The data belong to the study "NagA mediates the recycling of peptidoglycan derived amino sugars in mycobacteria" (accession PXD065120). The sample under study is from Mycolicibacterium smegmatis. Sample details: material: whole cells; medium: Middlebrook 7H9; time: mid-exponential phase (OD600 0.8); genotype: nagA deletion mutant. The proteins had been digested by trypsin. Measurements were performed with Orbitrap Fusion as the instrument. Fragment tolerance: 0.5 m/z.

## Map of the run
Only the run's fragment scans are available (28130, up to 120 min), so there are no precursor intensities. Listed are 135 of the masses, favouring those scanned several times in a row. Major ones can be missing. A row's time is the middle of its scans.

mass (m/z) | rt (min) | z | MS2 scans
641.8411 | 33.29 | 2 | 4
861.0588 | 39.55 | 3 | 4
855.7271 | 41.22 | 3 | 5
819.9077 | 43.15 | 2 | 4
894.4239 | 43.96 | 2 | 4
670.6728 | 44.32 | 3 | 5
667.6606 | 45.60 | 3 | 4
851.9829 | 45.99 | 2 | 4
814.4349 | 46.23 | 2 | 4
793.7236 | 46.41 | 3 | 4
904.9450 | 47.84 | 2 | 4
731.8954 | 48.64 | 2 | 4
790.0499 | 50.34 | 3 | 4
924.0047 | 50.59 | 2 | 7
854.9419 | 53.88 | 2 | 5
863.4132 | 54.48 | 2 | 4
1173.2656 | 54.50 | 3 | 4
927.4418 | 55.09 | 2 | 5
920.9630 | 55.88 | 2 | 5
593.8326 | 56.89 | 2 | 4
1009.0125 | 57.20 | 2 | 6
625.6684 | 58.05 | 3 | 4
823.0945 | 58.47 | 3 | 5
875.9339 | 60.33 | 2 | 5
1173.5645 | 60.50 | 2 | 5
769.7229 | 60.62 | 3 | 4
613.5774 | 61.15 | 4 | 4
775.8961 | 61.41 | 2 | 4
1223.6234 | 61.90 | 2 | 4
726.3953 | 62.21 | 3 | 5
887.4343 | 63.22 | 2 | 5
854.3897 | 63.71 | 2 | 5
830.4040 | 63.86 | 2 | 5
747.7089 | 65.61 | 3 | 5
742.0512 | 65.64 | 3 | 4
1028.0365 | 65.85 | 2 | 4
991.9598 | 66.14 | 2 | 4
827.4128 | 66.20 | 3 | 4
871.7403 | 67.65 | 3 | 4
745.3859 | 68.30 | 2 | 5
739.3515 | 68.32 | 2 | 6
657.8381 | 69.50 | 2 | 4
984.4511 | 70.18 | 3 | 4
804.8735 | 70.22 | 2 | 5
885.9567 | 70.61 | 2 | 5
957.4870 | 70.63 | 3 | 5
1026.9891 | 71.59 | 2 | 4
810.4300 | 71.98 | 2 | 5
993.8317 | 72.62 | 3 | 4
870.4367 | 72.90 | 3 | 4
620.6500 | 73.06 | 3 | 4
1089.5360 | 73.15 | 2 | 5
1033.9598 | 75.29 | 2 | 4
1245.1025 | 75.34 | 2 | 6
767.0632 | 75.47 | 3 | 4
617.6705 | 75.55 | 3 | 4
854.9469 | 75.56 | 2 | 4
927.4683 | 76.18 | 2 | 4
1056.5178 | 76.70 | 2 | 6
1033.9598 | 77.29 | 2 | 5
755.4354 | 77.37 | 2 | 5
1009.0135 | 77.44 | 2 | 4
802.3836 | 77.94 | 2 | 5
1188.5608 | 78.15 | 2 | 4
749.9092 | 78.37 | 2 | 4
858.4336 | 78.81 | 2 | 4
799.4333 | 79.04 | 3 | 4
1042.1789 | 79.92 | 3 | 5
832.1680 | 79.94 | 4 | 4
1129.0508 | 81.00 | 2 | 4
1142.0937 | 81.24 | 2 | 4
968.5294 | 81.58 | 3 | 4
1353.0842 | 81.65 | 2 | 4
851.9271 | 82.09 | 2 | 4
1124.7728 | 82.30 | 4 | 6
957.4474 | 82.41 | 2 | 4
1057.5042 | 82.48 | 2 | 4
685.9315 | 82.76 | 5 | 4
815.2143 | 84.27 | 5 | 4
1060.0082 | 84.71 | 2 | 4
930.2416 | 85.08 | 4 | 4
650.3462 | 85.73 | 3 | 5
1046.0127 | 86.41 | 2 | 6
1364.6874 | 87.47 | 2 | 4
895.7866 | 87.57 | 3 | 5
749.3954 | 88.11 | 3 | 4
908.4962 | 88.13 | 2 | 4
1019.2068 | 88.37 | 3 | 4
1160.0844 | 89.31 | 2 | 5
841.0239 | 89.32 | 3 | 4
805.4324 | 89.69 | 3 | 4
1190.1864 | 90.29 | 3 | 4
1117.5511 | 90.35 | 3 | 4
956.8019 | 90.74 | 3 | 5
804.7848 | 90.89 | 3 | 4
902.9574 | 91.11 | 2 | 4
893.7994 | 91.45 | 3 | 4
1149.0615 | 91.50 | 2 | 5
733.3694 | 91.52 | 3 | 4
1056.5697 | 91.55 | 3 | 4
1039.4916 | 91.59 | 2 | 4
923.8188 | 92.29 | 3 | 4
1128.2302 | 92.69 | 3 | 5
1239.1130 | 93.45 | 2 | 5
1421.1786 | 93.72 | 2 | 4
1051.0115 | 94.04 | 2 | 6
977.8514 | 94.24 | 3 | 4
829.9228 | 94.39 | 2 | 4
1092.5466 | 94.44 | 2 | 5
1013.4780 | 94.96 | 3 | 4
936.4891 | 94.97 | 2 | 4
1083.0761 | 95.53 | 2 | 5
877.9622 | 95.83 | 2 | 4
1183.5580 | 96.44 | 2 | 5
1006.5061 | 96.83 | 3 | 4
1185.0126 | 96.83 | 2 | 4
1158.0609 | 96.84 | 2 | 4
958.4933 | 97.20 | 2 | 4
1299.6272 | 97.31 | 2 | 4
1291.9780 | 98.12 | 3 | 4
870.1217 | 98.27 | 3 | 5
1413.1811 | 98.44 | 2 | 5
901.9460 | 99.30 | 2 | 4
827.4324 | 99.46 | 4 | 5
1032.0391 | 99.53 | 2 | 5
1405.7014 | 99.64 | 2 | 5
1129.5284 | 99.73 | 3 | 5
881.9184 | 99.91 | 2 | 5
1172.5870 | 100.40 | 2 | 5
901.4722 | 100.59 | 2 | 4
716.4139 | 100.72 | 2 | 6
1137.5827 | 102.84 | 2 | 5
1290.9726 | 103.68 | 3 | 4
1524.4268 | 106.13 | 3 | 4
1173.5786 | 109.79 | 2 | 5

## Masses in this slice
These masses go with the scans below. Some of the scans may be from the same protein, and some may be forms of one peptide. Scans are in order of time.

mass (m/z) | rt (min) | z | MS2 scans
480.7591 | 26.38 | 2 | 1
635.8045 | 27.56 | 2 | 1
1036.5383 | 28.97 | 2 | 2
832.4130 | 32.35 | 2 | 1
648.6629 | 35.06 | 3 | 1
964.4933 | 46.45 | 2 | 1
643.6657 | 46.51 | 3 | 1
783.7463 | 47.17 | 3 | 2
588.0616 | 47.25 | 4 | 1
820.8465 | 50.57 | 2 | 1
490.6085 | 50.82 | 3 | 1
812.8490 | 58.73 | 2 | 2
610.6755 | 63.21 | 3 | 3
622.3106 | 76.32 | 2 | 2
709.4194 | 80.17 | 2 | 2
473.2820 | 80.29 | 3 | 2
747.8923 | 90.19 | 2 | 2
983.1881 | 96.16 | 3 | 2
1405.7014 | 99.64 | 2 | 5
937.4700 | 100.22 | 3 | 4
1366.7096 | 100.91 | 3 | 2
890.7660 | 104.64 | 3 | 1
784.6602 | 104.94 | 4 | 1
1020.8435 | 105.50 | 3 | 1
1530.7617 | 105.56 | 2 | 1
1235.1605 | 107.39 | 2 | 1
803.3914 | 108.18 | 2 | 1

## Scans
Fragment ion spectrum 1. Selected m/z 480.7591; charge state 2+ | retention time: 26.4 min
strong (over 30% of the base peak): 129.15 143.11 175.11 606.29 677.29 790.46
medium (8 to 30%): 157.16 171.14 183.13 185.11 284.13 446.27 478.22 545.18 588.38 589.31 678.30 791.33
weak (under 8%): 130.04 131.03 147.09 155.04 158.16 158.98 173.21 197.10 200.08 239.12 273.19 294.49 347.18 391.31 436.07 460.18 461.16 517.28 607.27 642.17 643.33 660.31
Labelled peaks: a2 (143.11) | y1-H2O (157.16) | b2 (171.14) | y1 (175.11) | y2-NH3 (273.19) | b3 (284.13) | y3 (391.31) | y4-H2O (460.18) | y4-NH3 (461.16) | y4 (478.22) | y5-NH3 (589.31) | y5 (606.29) | y5 isotope (607.27) | y6-NH3 (660.31) | y6 (677.29) | y6 isotope (678.30) | y7 (790.46) | y7 isotope (791.33)
Sequences that fit:
1. GLIAQSTDR: 99%
Source protein: Tyrosine--tRNA ligase (tyrS, A0QYR4)

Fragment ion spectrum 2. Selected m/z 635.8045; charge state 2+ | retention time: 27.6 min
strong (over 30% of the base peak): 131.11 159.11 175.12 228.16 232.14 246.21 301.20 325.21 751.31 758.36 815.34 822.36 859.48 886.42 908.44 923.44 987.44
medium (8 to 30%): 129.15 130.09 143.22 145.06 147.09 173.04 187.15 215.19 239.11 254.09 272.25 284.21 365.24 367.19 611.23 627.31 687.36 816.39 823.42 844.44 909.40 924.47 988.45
Labelled peaks: y1-H2O (129.15) | y1-NH3 (130.09) | a2 (143.22) | y1 (147.09) | b3 (284.21) | b4-H2O (367.19) | y5 (611.23) | y6 (758.36) | y7 (815.34) | y7 isotope (816.39) | y8 (886.42) | y9 (987.44) | y9 isotope (988.45)
Sequences that fit:
1. LGITAGM[Oxidation]SM[Oxidation]TEK: 99%
Source protein: Acyl-CoA dehydrogenase (MSMEG_1387, A0QS85)

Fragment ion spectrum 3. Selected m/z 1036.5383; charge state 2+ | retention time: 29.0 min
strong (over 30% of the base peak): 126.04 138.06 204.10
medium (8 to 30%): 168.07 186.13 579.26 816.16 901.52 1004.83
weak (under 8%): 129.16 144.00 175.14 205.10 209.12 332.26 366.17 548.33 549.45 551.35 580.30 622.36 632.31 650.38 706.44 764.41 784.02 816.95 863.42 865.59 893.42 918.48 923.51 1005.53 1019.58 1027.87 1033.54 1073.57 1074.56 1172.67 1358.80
Labelled peaks: y1-H2O (129.16) | y3 (332.26) | y5 (548.33) | y5 isotope (549.45) | a6 (551.35) | b6 (579.26) | b6 isotope (580.30) | a7 (622.36) | b7-H2O (632.31) | b7 (650.38) | y7 (764.41) | y15 2+ (816.16) | y8 (863.42) | y16 2+ (865.59) | y10 (1073.57) | y10 isotope (1074.56)
Sequences that fit:
1. IGATVHAM[Oxidation]TTPLVTDSEGKK: 90%
Source protein: Tyrosine--tRNA ligase (tyrS, A0QYR4)

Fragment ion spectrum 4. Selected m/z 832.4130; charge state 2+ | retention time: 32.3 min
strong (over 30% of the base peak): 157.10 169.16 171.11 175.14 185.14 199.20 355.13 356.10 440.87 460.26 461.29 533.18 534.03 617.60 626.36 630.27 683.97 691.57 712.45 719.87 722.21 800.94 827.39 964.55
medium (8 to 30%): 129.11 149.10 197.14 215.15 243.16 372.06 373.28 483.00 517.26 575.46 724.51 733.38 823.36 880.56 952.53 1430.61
Labelled peaks: y1-H2O (157.10) | a2 (171.11) | y1 (175.14) | b2 (199.20) | y7 2+ (483.00) | y4 (575.46) | y10 2+ (626.36) | y11 2+ (683.97) | y5 (712.45) | y12-H2O 2+ (724.51) | y12 2+ (733.38) | parent-H2O 2+ (823.36) | y6 (827.39) | b9 (952.53) | y7 (964.55)
Sequences that fit:
1. VVVDGTEHDHTWIR: 99%
Source protein: Uricase (MSMEI_1258, I7G578)

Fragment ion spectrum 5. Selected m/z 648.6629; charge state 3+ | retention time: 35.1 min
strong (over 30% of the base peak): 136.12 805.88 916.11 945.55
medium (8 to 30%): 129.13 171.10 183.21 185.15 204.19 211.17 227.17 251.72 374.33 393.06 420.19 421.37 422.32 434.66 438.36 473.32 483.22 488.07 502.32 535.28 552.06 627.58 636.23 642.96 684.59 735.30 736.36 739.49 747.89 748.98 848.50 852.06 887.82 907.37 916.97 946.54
Against scan 3, the neutral mass is about 128.10 Da lighter. Shifted by that mass: that scan's y3 to 204.19 (y2 here), y5 to 420.19 (y4 here), y7 to 636.23 (y6 here), y8 to 735.30 (y7 here), y10 to 945.55 (y9 here).
Labelled peaks: y1-H2O (129.13) | b2 (171.10) | y2 (204.19) | y4 (420.19) | y9 2+ (473.32) | y5 (535.28) | y6 (636.23) | parent-H2O 3+ (642.96) | y7 (735.30) | y7 isotope (736.36) | y8 (848.50) | y16 2+ (852.06) | y18 2+ (916.11) | y9 (945.55) | y9 isotope (946.54)
Sequences that fit:
1. IGATVHAM[Oxidation]TTPLVTDSEGK: 99%
Source protein: Tyrosine--tRNA ligase (tyrS, A0QYR4)

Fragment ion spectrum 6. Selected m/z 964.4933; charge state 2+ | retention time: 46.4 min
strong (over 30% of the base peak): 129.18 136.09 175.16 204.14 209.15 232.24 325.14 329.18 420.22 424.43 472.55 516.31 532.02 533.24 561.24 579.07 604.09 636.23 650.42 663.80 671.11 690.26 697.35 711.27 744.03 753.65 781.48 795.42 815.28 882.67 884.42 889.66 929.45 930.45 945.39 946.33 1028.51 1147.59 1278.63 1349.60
Relative to scan 5, this peptide measures about 15.99 Da lighter. The peaks in common include scan 5's y2, y4, y6 and y9.
Labelled peaks: y1-H2O (129.18) | y2 (204.14) | b4-H2O (325.14) | y4 (420.22) | b6-H2O (561.24) | y6 (636.23) | b7 (650.42) | y14 2+ (744.03) | b8 (781.48) | y9 (945.39) | y9 isotope (946.33) | y11 (1147.59) | y12 (1278.63) | y13 (1349.60)
Sequences that fit:
1. IGATVHAMTTPLVTDSEGK: 99%
Source protein: Tyrosine--tRNA ligase (tyrS, A0QYR4)

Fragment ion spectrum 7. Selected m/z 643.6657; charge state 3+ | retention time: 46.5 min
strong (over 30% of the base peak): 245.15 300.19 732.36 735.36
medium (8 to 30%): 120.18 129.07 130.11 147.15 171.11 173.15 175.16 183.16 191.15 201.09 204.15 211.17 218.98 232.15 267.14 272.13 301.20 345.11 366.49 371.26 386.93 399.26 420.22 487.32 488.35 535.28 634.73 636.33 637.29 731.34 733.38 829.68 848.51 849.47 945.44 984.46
Labelled peaks: y1-H2O (129.07) | y1 (147.15) | b2 (171.11) | y2 (204.15) | y4 (420.22) | y5 (535.28) | y6 (636.33) | y6 isotope (637.29) | y7 (735.36) | y8 (848.51) | y8 isotope (849.47) | y9 (945.44)
Sequences that fit:
1. IGATVHAMTTPLVTDSEGK selected as M+1: 99%
Source protein: Tyrosine--tRNA ligase (tyrS, A0QYR4)

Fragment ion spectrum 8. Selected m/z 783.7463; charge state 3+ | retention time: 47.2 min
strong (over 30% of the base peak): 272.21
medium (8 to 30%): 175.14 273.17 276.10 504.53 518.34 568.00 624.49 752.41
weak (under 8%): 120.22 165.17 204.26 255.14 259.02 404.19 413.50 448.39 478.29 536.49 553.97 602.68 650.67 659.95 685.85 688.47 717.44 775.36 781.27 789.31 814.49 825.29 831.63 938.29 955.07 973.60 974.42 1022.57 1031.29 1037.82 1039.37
Labelled peaks: y1 (175.14) | y2-NH3 (255.14) | b2-NH3 (259.02) | y2 (272.21) | b2 (276.10) | b3 (404.19) | b9 2+ (518.34) | b10 2+ (568.00) | b11 2+ (624.49) | b12 2+ (659.95) | b15 2+ (752.41) | b7 (825.29) | b17 2+ (831.63) | y19 2+ (938.29) | y10 (974.42) | y21 2+ (1037.82)
Sequences that fit:
1. FQQAGHRPIVLAGGATGMIGDPR: 99%
Source protein: Tyrosine--tRNA ligase (tyrS, A0QYR4)

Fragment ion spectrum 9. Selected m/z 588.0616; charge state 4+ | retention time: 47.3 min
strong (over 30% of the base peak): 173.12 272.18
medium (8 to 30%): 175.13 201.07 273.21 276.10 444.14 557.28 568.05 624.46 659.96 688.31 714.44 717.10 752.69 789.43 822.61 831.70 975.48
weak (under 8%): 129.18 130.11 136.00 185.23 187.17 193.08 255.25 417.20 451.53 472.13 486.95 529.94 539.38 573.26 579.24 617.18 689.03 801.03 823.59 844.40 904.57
Same neutral mass as scan 8, at another charge and at about the same time. Recurring here: scan 8's b2, b10 2+, b11 2+, b12 2+, b15 2+, b17 2+, y1 and y2.
Labelled peaks: y1 (175.13) | y2 (272.18) | b2 (276.10) | y4 (444.14) | y5 (557.28) | b10 2+ (568.05) | b11 2+ (624.46) | b12 2+ (659.96) | y6 (688.31) | y15 2+ (714.44) | b14 2+ (717.10) | b15 2+ (752.69) | b17-H2O 2+ (822.61) | b17 2+ (831.70)
Sequences that fit:
1. FQQAGHRPIVLAGGATGMIGDPR: 99%
Source protein: Tyrosine--tRNA ligase (tyrS, A0QYR4)

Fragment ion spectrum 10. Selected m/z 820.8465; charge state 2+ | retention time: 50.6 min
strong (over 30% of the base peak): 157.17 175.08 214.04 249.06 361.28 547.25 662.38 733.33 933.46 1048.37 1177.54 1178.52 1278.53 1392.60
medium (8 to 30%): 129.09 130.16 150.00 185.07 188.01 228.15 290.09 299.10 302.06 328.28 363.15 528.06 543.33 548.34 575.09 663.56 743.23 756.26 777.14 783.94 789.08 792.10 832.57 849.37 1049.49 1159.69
Labelled peaks: y1-H2O (157.17) | y1 (175.08) | b2 (249.06) | y2 (290.09) | y3 (361.28) | b3 (363.15) | y4 (547.25) | y4 isotope (548.34) | b5-H2O (575.09) | y5 (662.38) | y6 (733.33) | y7 (832.57) | y8 (933.46) | y9 (1048.37) | y9 isotope (1049.49) | y10 (1177.54) | y10 isotope (1178.52) | y11 (1278.53) | y12 (1392.60)
Sequences that fit:
1. TM[Oxidation]NTEDTVADWADR: 99%
Source protein: Tyrosine--tRNA ligase (tyrS, A0QYR4)

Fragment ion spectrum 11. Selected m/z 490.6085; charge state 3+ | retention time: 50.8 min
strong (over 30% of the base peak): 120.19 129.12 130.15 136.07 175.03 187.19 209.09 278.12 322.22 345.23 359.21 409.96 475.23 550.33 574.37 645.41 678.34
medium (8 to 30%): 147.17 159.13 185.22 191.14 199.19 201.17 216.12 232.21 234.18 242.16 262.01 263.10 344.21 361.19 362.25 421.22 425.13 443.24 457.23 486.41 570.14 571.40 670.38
Labelled peaks: Imm-F (120.19) | y1-H2O (129.12) | y1 (147.17) | b2-H2O (191.14) | b2 (209.09) | y2-H2O (216.12) | y2 (234.18) | b3 (322.22) | y3-H2O (344.21) | y3 (362.25) | b4 (421.22) | y4 (475.23) | b5 (550.33) | y5 (574.37) | y6 (645.41) | b6 (678.34)
Sequences that fit:
1. AHLVEQFAVLQSK: 99%
Source protein: Uricase (MSMEI_1258, I7G578)

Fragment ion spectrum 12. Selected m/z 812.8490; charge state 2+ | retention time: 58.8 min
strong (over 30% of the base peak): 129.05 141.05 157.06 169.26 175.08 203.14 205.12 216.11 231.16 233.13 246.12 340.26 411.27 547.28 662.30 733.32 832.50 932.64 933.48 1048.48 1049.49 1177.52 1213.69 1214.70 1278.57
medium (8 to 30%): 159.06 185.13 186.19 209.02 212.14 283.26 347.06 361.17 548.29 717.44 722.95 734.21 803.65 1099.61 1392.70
Relative to scan 10, this peptide measures about 15.99 Da lighter. Shared peaks include that scan's y5, y6, y7, y8, y9, y10, y11 and y12. Moved by the same mass: that scan's b2 to 233.13, b3 to 347.06.
Labelled peaks: y1-H2O (157.06) | Imm-W (159.06) | y1 (175.08) | a2 (205.12) | b2 (233.13) | b3 (347.06) | y3 (361.17) | y4 (547.28) | y4 isotope (548.29) | y5 (662.30) | y6 (733.32) | y6 isotope (734.21) | parent-H2O 2+ (803.65) | y7 (832.50) | y8 (933.48) | y9 (1048.48) | y9 isotope (1049.49) | y10 (1177.52) | y11 (1278.57) | y12 (1392.70)
Sequences that fit:
1. TMNTEDTVADWADR: 99%
Source protein: Tyrosine--tRNA ligase (tyrS, A0QYR4)

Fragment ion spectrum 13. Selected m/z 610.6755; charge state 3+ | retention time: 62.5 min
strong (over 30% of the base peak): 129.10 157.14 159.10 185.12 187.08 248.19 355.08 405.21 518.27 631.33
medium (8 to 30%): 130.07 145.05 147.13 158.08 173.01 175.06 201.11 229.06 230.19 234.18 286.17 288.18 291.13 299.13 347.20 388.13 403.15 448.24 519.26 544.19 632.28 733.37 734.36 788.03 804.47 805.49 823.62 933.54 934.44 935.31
Labelled peaks: y1-H2O (129.10) | y1 (147.13) | a2 (157.14) | b2 (185.12) | y2 (248.19) | y3 (347.20) | b14-H2O 2+ (733.37) | y14 2+ (788.03) | y15 2+ (823.62)
Sequences that fit:
1. AIANSGVPREDIFLVTK: 90%
Source protein: Aldo-keto reductase MSMEG_2408/MSMEI_2347 (MSMEG_2408, A0QV10)

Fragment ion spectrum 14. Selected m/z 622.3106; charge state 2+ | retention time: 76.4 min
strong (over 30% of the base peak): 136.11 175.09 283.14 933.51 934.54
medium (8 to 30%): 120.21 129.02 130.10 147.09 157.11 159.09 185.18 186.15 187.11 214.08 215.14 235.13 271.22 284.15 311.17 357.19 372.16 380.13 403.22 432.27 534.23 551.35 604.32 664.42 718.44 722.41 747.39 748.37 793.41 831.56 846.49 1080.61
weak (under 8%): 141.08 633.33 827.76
Labelled peaks: Imm-F (120.21) | y1-H2O (157.11) | y1 (175.09) | a2 (283.14) | b2 (311.17) | b3-H2O (380.13) | y3 (403.22) | y4 (534.23) | y5 (633.33) | y6 (747.39) | y6 isotope (748.37) | y7 (846.49) | y8 (933.51) | y8 isotope (934.54) | y9 (1080.61)
Sequences that fit:
1. YFSVNVMLDR: 99%
Source protein: Tyrosine--tRNA ligase (tyrS, A0QYR4)

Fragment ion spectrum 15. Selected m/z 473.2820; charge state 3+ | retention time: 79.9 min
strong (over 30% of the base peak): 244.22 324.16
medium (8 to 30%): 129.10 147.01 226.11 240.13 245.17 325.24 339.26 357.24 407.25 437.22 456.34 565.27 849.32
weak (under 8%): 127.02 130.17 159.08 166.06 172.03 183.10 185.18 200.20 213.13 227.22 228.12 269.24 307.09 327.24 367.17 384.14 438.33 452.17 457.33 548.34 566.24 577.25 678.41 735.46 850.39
Labelled peaks: y1-H2O (129.10) | y1 (147.01) | y2-H2O (226.11) | y2 (244.22) | b2 (324.16) | y3-H2O (339.26) | y3 (357.24) | b3 (437.22) | y4 (456.34) | y4 isotope (457.33) | b4 (565.27) | b4 isotope (566.24) | b5 (678.41) | b6 (735.46) | b7 (849.32) | b7 isotope (850.39)
Sequences that fit:
1. WHIQLGNIVIPK: 99%
Source protein: Aldo-keto reductase MSMEG_2408/MSMEI_2347 (MSMEG_2408, A0QV10)

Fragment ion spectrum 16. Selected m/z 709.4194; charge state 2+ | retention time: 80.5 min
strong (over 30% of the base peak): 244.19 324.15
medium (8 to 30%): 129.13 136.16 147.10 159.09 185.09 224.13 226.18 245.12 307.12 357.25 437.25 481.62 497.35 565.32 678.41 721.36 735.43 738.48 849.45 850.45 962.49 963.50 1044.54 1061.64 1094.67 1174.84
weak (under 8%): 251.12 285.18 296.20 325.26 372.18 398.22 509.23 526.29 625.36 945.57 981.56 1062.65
Same neutral mass as scan 15, in a different charge state. Shared peaks include that scan's b3, b4, b5, b6, b7, y1, y2 and y3.
Labelled peaks: y1-H2O (129.13) | y1 (147.10) | y2-H2O (226.18) | y2 (244.19) | a2 (296.20) | b2-NH3 (307.12) | b2 (324.15) | y3 (357.25) | b3 (437.25) | b4 (565.32) | b5 (678.41) | b6 (735.43) | b7 (849.45) | b7 isotope (850.45) | b8-NH3 (945.57) | b8 (962.49) | b8 isotope (963.50) | y9 (981.56) | b9-NH3 (1044.54) | b9 (1061.64) | b9 isotope (1062.65) | y10 (1094.67)
Sequences that fit:
1. WHIQLGNIVIPK: 99%
Source protein: Aldo-keto reductase MSMEG_2408/MSMEI_2347 (MSMEG_2408, A0QV10)

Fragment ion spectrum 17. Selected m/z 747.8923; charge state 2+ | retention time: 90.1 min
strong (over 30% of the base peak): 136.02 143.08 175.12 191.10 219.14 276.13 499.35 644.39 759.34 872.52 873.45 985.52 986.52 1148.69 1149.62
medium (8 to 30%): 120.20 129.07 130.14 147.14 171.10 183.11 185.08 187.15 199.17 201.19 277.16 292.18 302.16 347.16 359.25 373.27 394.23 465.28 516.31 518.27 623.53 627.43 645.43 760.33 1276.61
Labelled peaks: Imm-F (120.20) | Imm-Y (136.02) | y1 (175.12) | a2 (191.10) | b2-H2O (201.19) | b2 (219.14) | b3 (276.13) | b4 (347.16) | y4 (516.31) | y5-NH3 (627.43) | y5 (644.39) | y5 isotope (645.43) | y6 (759.34) | y6 isotope (760.33) | y7 (872.52) | y7 isotope (873.45) | y8 (985.52) | y8 isotope (986.52) | y9 (1148.69) | y9 isotope (1149.62) | y11 (1276.61)
Sequences that fit:
1. AFGAYLIDQPLMR: 99%
Source protein: Acyl-CoA dehydrogenase (MSMEG_1387, A0QS85)

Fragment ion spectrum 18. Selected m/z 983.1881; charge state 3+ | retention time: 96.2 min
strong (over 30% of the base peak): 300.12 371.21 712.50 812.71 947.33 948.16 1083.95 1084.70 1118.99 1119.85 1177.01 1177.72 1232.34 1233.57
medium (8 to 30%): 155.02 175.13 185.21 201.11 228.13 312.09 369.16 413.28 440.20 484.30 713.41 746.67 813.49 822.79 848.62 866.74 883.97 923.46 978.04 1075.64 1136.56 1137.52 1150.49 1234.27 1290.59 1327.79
Labelled peaks: b2 (155.02) | y1 (175.13) | b4-H2O (369.16) | y4-H2O (484.30) | y6 (712.50) | y6 isotope (713.41) | y15 2+ (812.71) | y18 2+ (947.33) | b22 2+ or y10 (1118.99) | y22 2+ (1150.49)
Sequences that fit:
1. GPMTVYSGFDPTAPSLHAGHLVPLLTLR: 90%
Source protein: Tyrosine--tRNA ligase (tyrS, A0QYR4)

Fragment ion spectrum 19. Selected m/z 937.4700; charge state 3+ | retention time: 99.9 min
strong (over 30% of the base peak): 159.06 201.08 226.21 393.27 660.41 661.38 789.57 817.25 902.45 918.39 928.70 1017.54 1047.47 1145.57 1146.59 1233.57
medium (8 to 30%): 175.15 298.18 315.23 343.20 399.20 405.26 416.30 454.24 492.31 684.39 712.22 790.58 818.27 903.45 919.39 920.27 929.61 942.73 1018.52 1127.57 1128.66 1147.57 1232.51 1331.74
Labelled peaks: Imm-W (159.06) | y1 (175.15) | y3 (405.26) | b14 2+ (712.22) | y7 (817.25) | y7 isotope (818.27) | y8 (918.39) | y8 isotope (919.39) | b9 (928.70) | b9 isotope (929.61) | y21 2+ (1127.57) | y10 (1232.51) | y11 (1331.74)
Sequences that fit:
1. ITLNDGNSIPQVGLGVWQTPAEDTER: 90%
Source protein: Aldo-keto reductase MSMEG_2408/MSMEI_2347 (MSMEG_2408, A0QV10)

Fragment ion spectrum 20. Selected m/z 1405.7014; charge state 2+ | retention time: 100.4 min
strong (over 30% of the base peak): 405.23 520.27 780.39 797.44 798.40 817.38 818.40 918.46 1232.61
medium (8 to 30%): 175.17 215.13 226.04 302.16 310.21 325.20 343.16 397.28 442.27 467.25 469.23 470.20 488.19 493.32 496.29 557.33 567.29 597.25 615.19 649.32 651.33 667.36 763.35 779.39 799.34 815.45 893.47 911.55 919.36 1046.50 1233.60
The same neutral mass as scan 19, in a different charge state and at about the same time. The peaks in common include scan 19's y1, y3, y7, y8 and y10.
Labelled peaks: y1 (175.17) | b2 (215.13) | b3-H2O (310.21) | y3 (405.23) | b4 (442.27) | y4 (520.27) | b5 (557.33) | b6-NH3 (597.25) | y5 (649.32) | b8-H2O (797.44) | b8 (815.45) | y7 (817.38) | y7 isotope (818.40) | y16 2+ (893.47) | b9-NH3 (911.55) | y8 (918.46) | y8 isotope (919.36) | y9 (1046.50) | y10 (1232.61) | y10 isotope (1233.60)
Sequences that fit:
1. ITLNDGNSIPQVGLGVWQTPAEDTER: 99%
Source protein: Aldo-keto reductase MSMEG_2408/MSMEI_2347 (MSMEG_2408, A0QV10)

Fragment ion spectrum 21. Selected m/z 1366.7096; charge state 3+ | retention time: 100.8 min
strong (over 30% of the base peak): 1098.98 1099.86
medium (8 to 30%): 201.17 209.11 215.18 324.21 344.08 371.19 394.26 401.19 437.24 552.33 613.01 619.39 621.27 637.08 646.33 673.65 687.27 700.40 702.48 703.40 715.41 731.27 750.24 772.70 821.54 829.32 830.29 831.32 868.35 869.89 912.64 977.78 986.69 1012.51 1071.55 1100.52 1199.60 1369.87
Labelled peaks: y3 2+ (201.17) | b2 (209.11) | b3 (324.21) | y3 (401.19) | b4 (437.24) | b6-H2O (619.39) | b13 2+ (646.33) | y6 (702.48) | b8 (821.54) | y20 2+ (1098.98) | y11 (1199.60)
Sequences that fit:
1. AHDLSLLASSGTHAVTNQVPPLEDYNPATSPVLTEALIR: 90%
Source protein: Acyl-CoA dehydrogenase (MSMEG_1387, A0QS85)

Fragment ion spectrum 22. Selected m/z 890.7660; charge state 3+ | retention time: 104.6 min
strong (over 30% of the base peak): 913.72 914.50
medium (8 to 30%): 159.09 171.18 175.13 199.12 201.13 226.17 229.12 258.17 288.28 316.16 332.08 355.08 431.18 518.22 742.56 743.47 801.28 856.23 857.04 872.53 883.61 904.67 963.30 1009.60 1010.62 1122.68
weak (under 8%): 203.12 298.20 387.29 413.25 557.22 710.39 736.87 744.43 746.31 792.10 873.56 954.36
Labelled peaks: Imm-W (159.09) | y1 (175.13) | a2 (201.13) | b2 (229.12) | y2 (288.28) | b3-H2O (298.20) | b3 (316.16) | y3 (387.29) | b4-H2O (413.25) | b4 (431.18) | y12 2+ (736.87) | y6 (743.47) | y6 isotope (744.43) | b6 (746.31) | y13-H2O 2+ (792.10) | y13 2+ (801.28) | y7 (872.53) | y7 isotope (873.56) | y15-H2O 2+ (904.67) | y15 2+ (913.72) | y16 2+ (963.30) | y8 (1009.60) | y8 isotope (1010.62) | y9 (1122.68)
Sequences that fit:
1. VESDEWVPQESDFLHEGWLVLR: 99%
Source protein: Tyrosine--tRNA ligase (tyrS, A0QYR4)

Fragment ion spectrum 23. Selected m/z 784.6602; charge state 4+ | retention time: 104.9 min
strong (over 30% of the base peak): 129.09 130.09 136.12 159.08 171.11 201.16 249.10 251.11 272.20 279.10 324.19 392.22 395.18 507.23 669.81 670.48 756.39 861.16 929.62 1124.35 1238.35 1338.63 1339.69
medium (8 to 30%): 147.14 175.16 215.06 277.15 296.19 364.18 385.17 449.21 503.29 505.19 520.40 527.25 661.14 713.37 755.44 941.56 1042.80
Labelled peaks: y1-H2O (129.09) | Imm-Y (136.12) | y1 (147.14) | Imm-W (159.08) | b2 (171.11) | y2-NH3 (277.15) | b4 (385.17) | y3 (395.18) | b9 2+ (527.25) | y11 2+ (669.81) | y6 (756.39) | y14 2+ (861.16) | y15 2+ (929.62) | y17 2+ (1042.80) | y18 2+ (1124.35) | y20 2+ (1238.35) | y11 (1338.63) | y11 isotope (1339.69)
Sequences that fit:
1. LGVDYLDLYLIHWPVPENNKFVDTFK: 90%
Source protein: Aldo-keto reductase MSMEG_2408/MSMEI_2347 (MSMEG_2408, A0QV10)

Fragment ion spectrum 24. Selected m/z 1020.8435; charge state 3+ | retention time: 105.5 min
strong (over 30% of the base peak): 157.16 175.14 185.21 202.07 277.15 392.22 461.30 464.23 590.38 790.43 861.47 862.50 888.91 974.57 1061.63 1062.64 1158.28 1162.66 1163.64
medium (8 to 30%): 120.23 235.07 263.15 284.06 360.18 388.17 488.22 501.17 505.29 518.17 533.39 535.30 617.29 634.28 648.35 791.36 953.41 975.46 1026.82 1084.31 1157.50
Labelled peaks: Imm-F (120.23) | a2 or y1-H2O (157.16) | y1 (175.14) | b2 (185.21) | y3 (360.18) | y4 (461.30) | a5 or b9 2+ (505.29) | b5 (533.39) | y5 (590.38) | b6 (648.35) | y7 (790.43) | y7 isotope (791.36) | y8 (861.47) | y8 isotope (862.50) | y17 2+ (888.91) | y9 (974.57) | y9 isotope (975.46) | y19 2+ (1026.82) | y10 (1061.63) | y10 isotope (1062.64) | y20 2+ (1084.31) | y21 2+ (1157.50) | y11 (1162.66) | y11 isotope (1163.64)
Sequences that fit:
1. IASNFDVFDFELSGQDITSIASLETGKR: 99%
Source protein: Aldo-keto reductase MSMEG_2408/MSMEI_2347 (MSMEG_2408, A0QV10)

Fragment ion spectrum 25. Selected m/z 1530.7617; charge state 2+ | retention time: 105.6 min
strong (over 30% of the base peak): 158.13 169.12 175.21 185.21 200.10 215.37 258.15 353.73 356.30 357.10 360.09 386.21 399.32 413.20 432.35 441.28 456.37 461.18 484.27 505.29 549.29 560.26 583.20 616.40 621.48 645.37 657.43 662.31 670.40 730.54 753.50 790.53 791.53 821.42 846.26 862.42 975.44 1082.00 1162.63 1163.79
Same neutral mass as scan 24, at another charge and at about the same time. The peaks in common include that scan's b2, y1, y3, y4, y7 and y11.
Labelled peaks: y1 (175.21) | b2 (185.21) | y3 (360.09) | b4 (386.21) | y4 (461.18) | y7 (790.53) | y7 isotope (791.53) | y11 (1162.63) | y11 isotope (1163.79)
Sequences that fit:
1. IASNFDVFDFELSGQDITSIASLETGKR: 90%
Source protein: Aldo-keto reductase MSMEG_2408/MSMEI_2347 (MSMEG_2408, A0QV10)

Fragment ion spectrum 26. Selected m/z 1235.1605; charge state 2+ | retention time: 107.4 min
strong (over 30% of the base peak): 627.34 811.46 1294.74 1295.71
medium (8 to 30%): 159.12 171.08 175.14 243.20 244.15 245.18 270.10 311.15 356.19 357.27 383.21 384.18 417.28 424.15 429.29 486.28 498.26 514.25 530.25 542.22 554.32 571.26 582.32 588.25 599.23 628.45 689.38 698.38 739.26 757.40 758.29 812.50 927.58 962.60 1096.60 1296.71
Labelled peaks: Imm-W (159.12) | b2 (171.08) | y1 (175.14) | b4 (356.19) | y3 (417.28) | a5 (514.25) | y4 (530.25) | b5 (542.22) | a6 (571.26) | b6-NH3 (582.32) | b6 (599.23) | y5 (627.34) | y5 isotope (628.45) | y6 (698.38) | b8-H2O (739.26) | b8 (757.40) | y7 (811.46) | y7 isotope (812.50) | y10 (1096.60) | y12 (1294.74) | y12 isotope (1295.71)
Sequences that fit:
1. LGGQWGSAFGTLPTGLDLAPIIER: 99%
Source protein: Acyl-CoA dehydrogenase (MSMEG_1387, A0QS85)

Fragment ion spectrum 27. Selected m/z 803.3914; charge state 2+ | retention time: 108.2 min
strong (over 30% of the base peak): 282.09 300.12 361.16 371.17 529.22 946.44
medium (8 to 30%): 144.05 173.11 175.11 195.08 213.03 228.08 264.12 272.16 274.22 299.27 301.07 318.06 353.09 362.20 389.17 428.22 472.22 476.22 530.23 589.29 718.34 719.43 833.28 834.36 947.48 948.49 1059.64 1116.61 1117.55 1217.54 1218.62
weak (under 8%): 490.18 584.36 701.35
Labelled peaks: b1 (144.05) | y1 (175.11) | b2-H2O (213.03) | b3-H2O (300.12) | b3 (318.06) | y2 (361.16) | y2 isotope (362.20) | b4-H2O (371.17) | b4 (389.17) | b5-H2O (472.22) | y3 (476.22) | b5 (490.18) | b6-H2O (529.22) | b6-H2O isotope (530.23) | y4 (589.29) | y5-NH3 (701.35) | y5 (718.34) | y6 (833.28) | y6 isotope (834.36) | y7 (946.44) | y7 isotope (947.48) | y8 (1059.64) | y9 (1116.61) | y9 isotope (1117.55) | y10 (1217.54) | y10 isotope (1218.62)
Sequences that fit:
1. [Acetyl]-TSSATGILDELDWR: 99%
Source protein: Tyrosine--tRNA ligase (tyrS, A0QYR4)

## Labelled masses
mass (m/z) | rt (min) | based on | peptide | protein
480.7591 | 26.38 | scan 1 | GLIAQSTDR | tyrS
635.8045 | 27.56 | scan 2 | LGITAGM[Oxidation]SM[Oxidation]TEK | Acyl-CoA dehydrogenase (A0QS85)
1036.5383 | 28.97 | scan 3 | IGATVHAM[Oxidation]TTPLVTDSEGKK | tyrS
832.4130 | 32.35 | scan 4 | VVVDGTEHDHTWIR | Uricase (I7G578)
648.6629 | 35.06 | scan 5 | IGATVHAM[Oxidation]TTPLVTDSEGK | tyrS
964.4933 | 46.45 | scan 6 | IGATVHAMTTPLVTDSEGK | tyrS
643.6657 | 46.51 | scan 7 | IGATVHAMTTPLVTDSEGK selected as M+1 | tyrS
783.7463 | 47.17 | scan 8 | FQQAGHRPIVLAGGATGMIGDPR | tyrS
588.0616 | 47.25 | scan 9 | FQQAGHRPIVLAGGATGMIGDPR | tyrS
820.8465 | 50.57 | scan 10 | TM[Oxidation]NTEDTVADWADR | tyrS
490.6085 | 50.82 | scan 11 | AHLVEQFAVLQSK | Uricase (I7G578)
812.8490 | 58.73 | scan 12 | TMNTEDTVADWADR | tyrS
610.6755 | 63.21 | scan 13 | AIANSGVPREDIFLVTK | MSMEG_2408
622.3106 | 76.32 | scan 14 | YFSVNVMLDR | tyrS
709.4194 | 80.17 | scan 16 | WHIQLGNIVIPK | MSMEG_2408
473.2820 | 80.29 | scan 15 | WHIQLGNIVIPK | MSMEG_2408
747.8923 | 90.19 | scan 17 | AFGAYLIDQPLMR | Acyl-CoA dehydrogenase (A0QS85)
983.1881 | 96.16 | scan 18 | GPMTVYSGFDPTAPSLHAGHLVPLLTLR | tyrS
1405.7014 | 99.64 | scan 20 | ITLNDGNSIPQVGLGVWQTPAEDTER | MSMEG_2408
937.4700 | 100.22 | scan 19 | ITLNDGNSIPQVGLGVWQTPAEDTER | MSMEG_2408
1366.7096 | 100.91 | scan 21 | AHDLSLLASSGTHAVTNQVPPLEDYNPATSPVLTEALIR | Acyl-CoA dehydrogenase (A0QS85)
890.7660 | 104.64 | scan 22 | VESDEWVPQESDFLHEGWLVLR | tyrS
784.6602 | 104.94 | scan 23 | LGVDYLDLYLIHWPVPENNKFVDTFK | MSMEG_2408
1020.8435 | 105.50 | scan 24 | IASNFDVFDFELSGQDITSIASLETGKR | MSMEG_2408
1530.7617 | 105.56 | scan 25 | IASNFDVFDFELSGQDITSIASLETGKR | MSMEG_2408
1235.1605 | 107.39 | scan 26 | LGGQWGSAFGTLPTGLDLAPIIER | Acyl-CoA dehydrogenase (A0QS85)
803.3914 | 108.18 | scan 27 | [Acetyl]-TSSATGILDELDWR | tyrS

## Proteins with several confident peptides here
- Scans 1, 3, 5, 6, 7, 8, 9, 10, 12, 14, 18, 22 and 27: 9 peptides of Tyrosine--tRNA ligase (tyrS, A0QYR4). These scans cover residues 6-28, 38-65, 67-89, 95-108, 150-159, 219-238 and 400-421 of its 440 residues.
- Scans 2, 17, 21 and 26: 4 peptides of Acyl-CoA dehydrogenase (MSMEG_1387, A0QS85). These scans cover residues 2-40, 180-191, 330-342 and 523-546 of its 551 residues.
- Scans 4 and 11: 2 peptides of Uricase (MSMEI_1258, I7G578). These scans cover residues 110-123 and 204-216 of its 299 residues.
- Scans 13, 15, 16, 19, 20, 23, 24 and 25: 5 peptides of Aldo-keto reductase MSMEG_2408/MSMEI_2347 (MSMEG_2408, A0QV10). These scans cover residues 5-30, 58-74, 96-121, 218-229 and 236-263 of its 275 residues.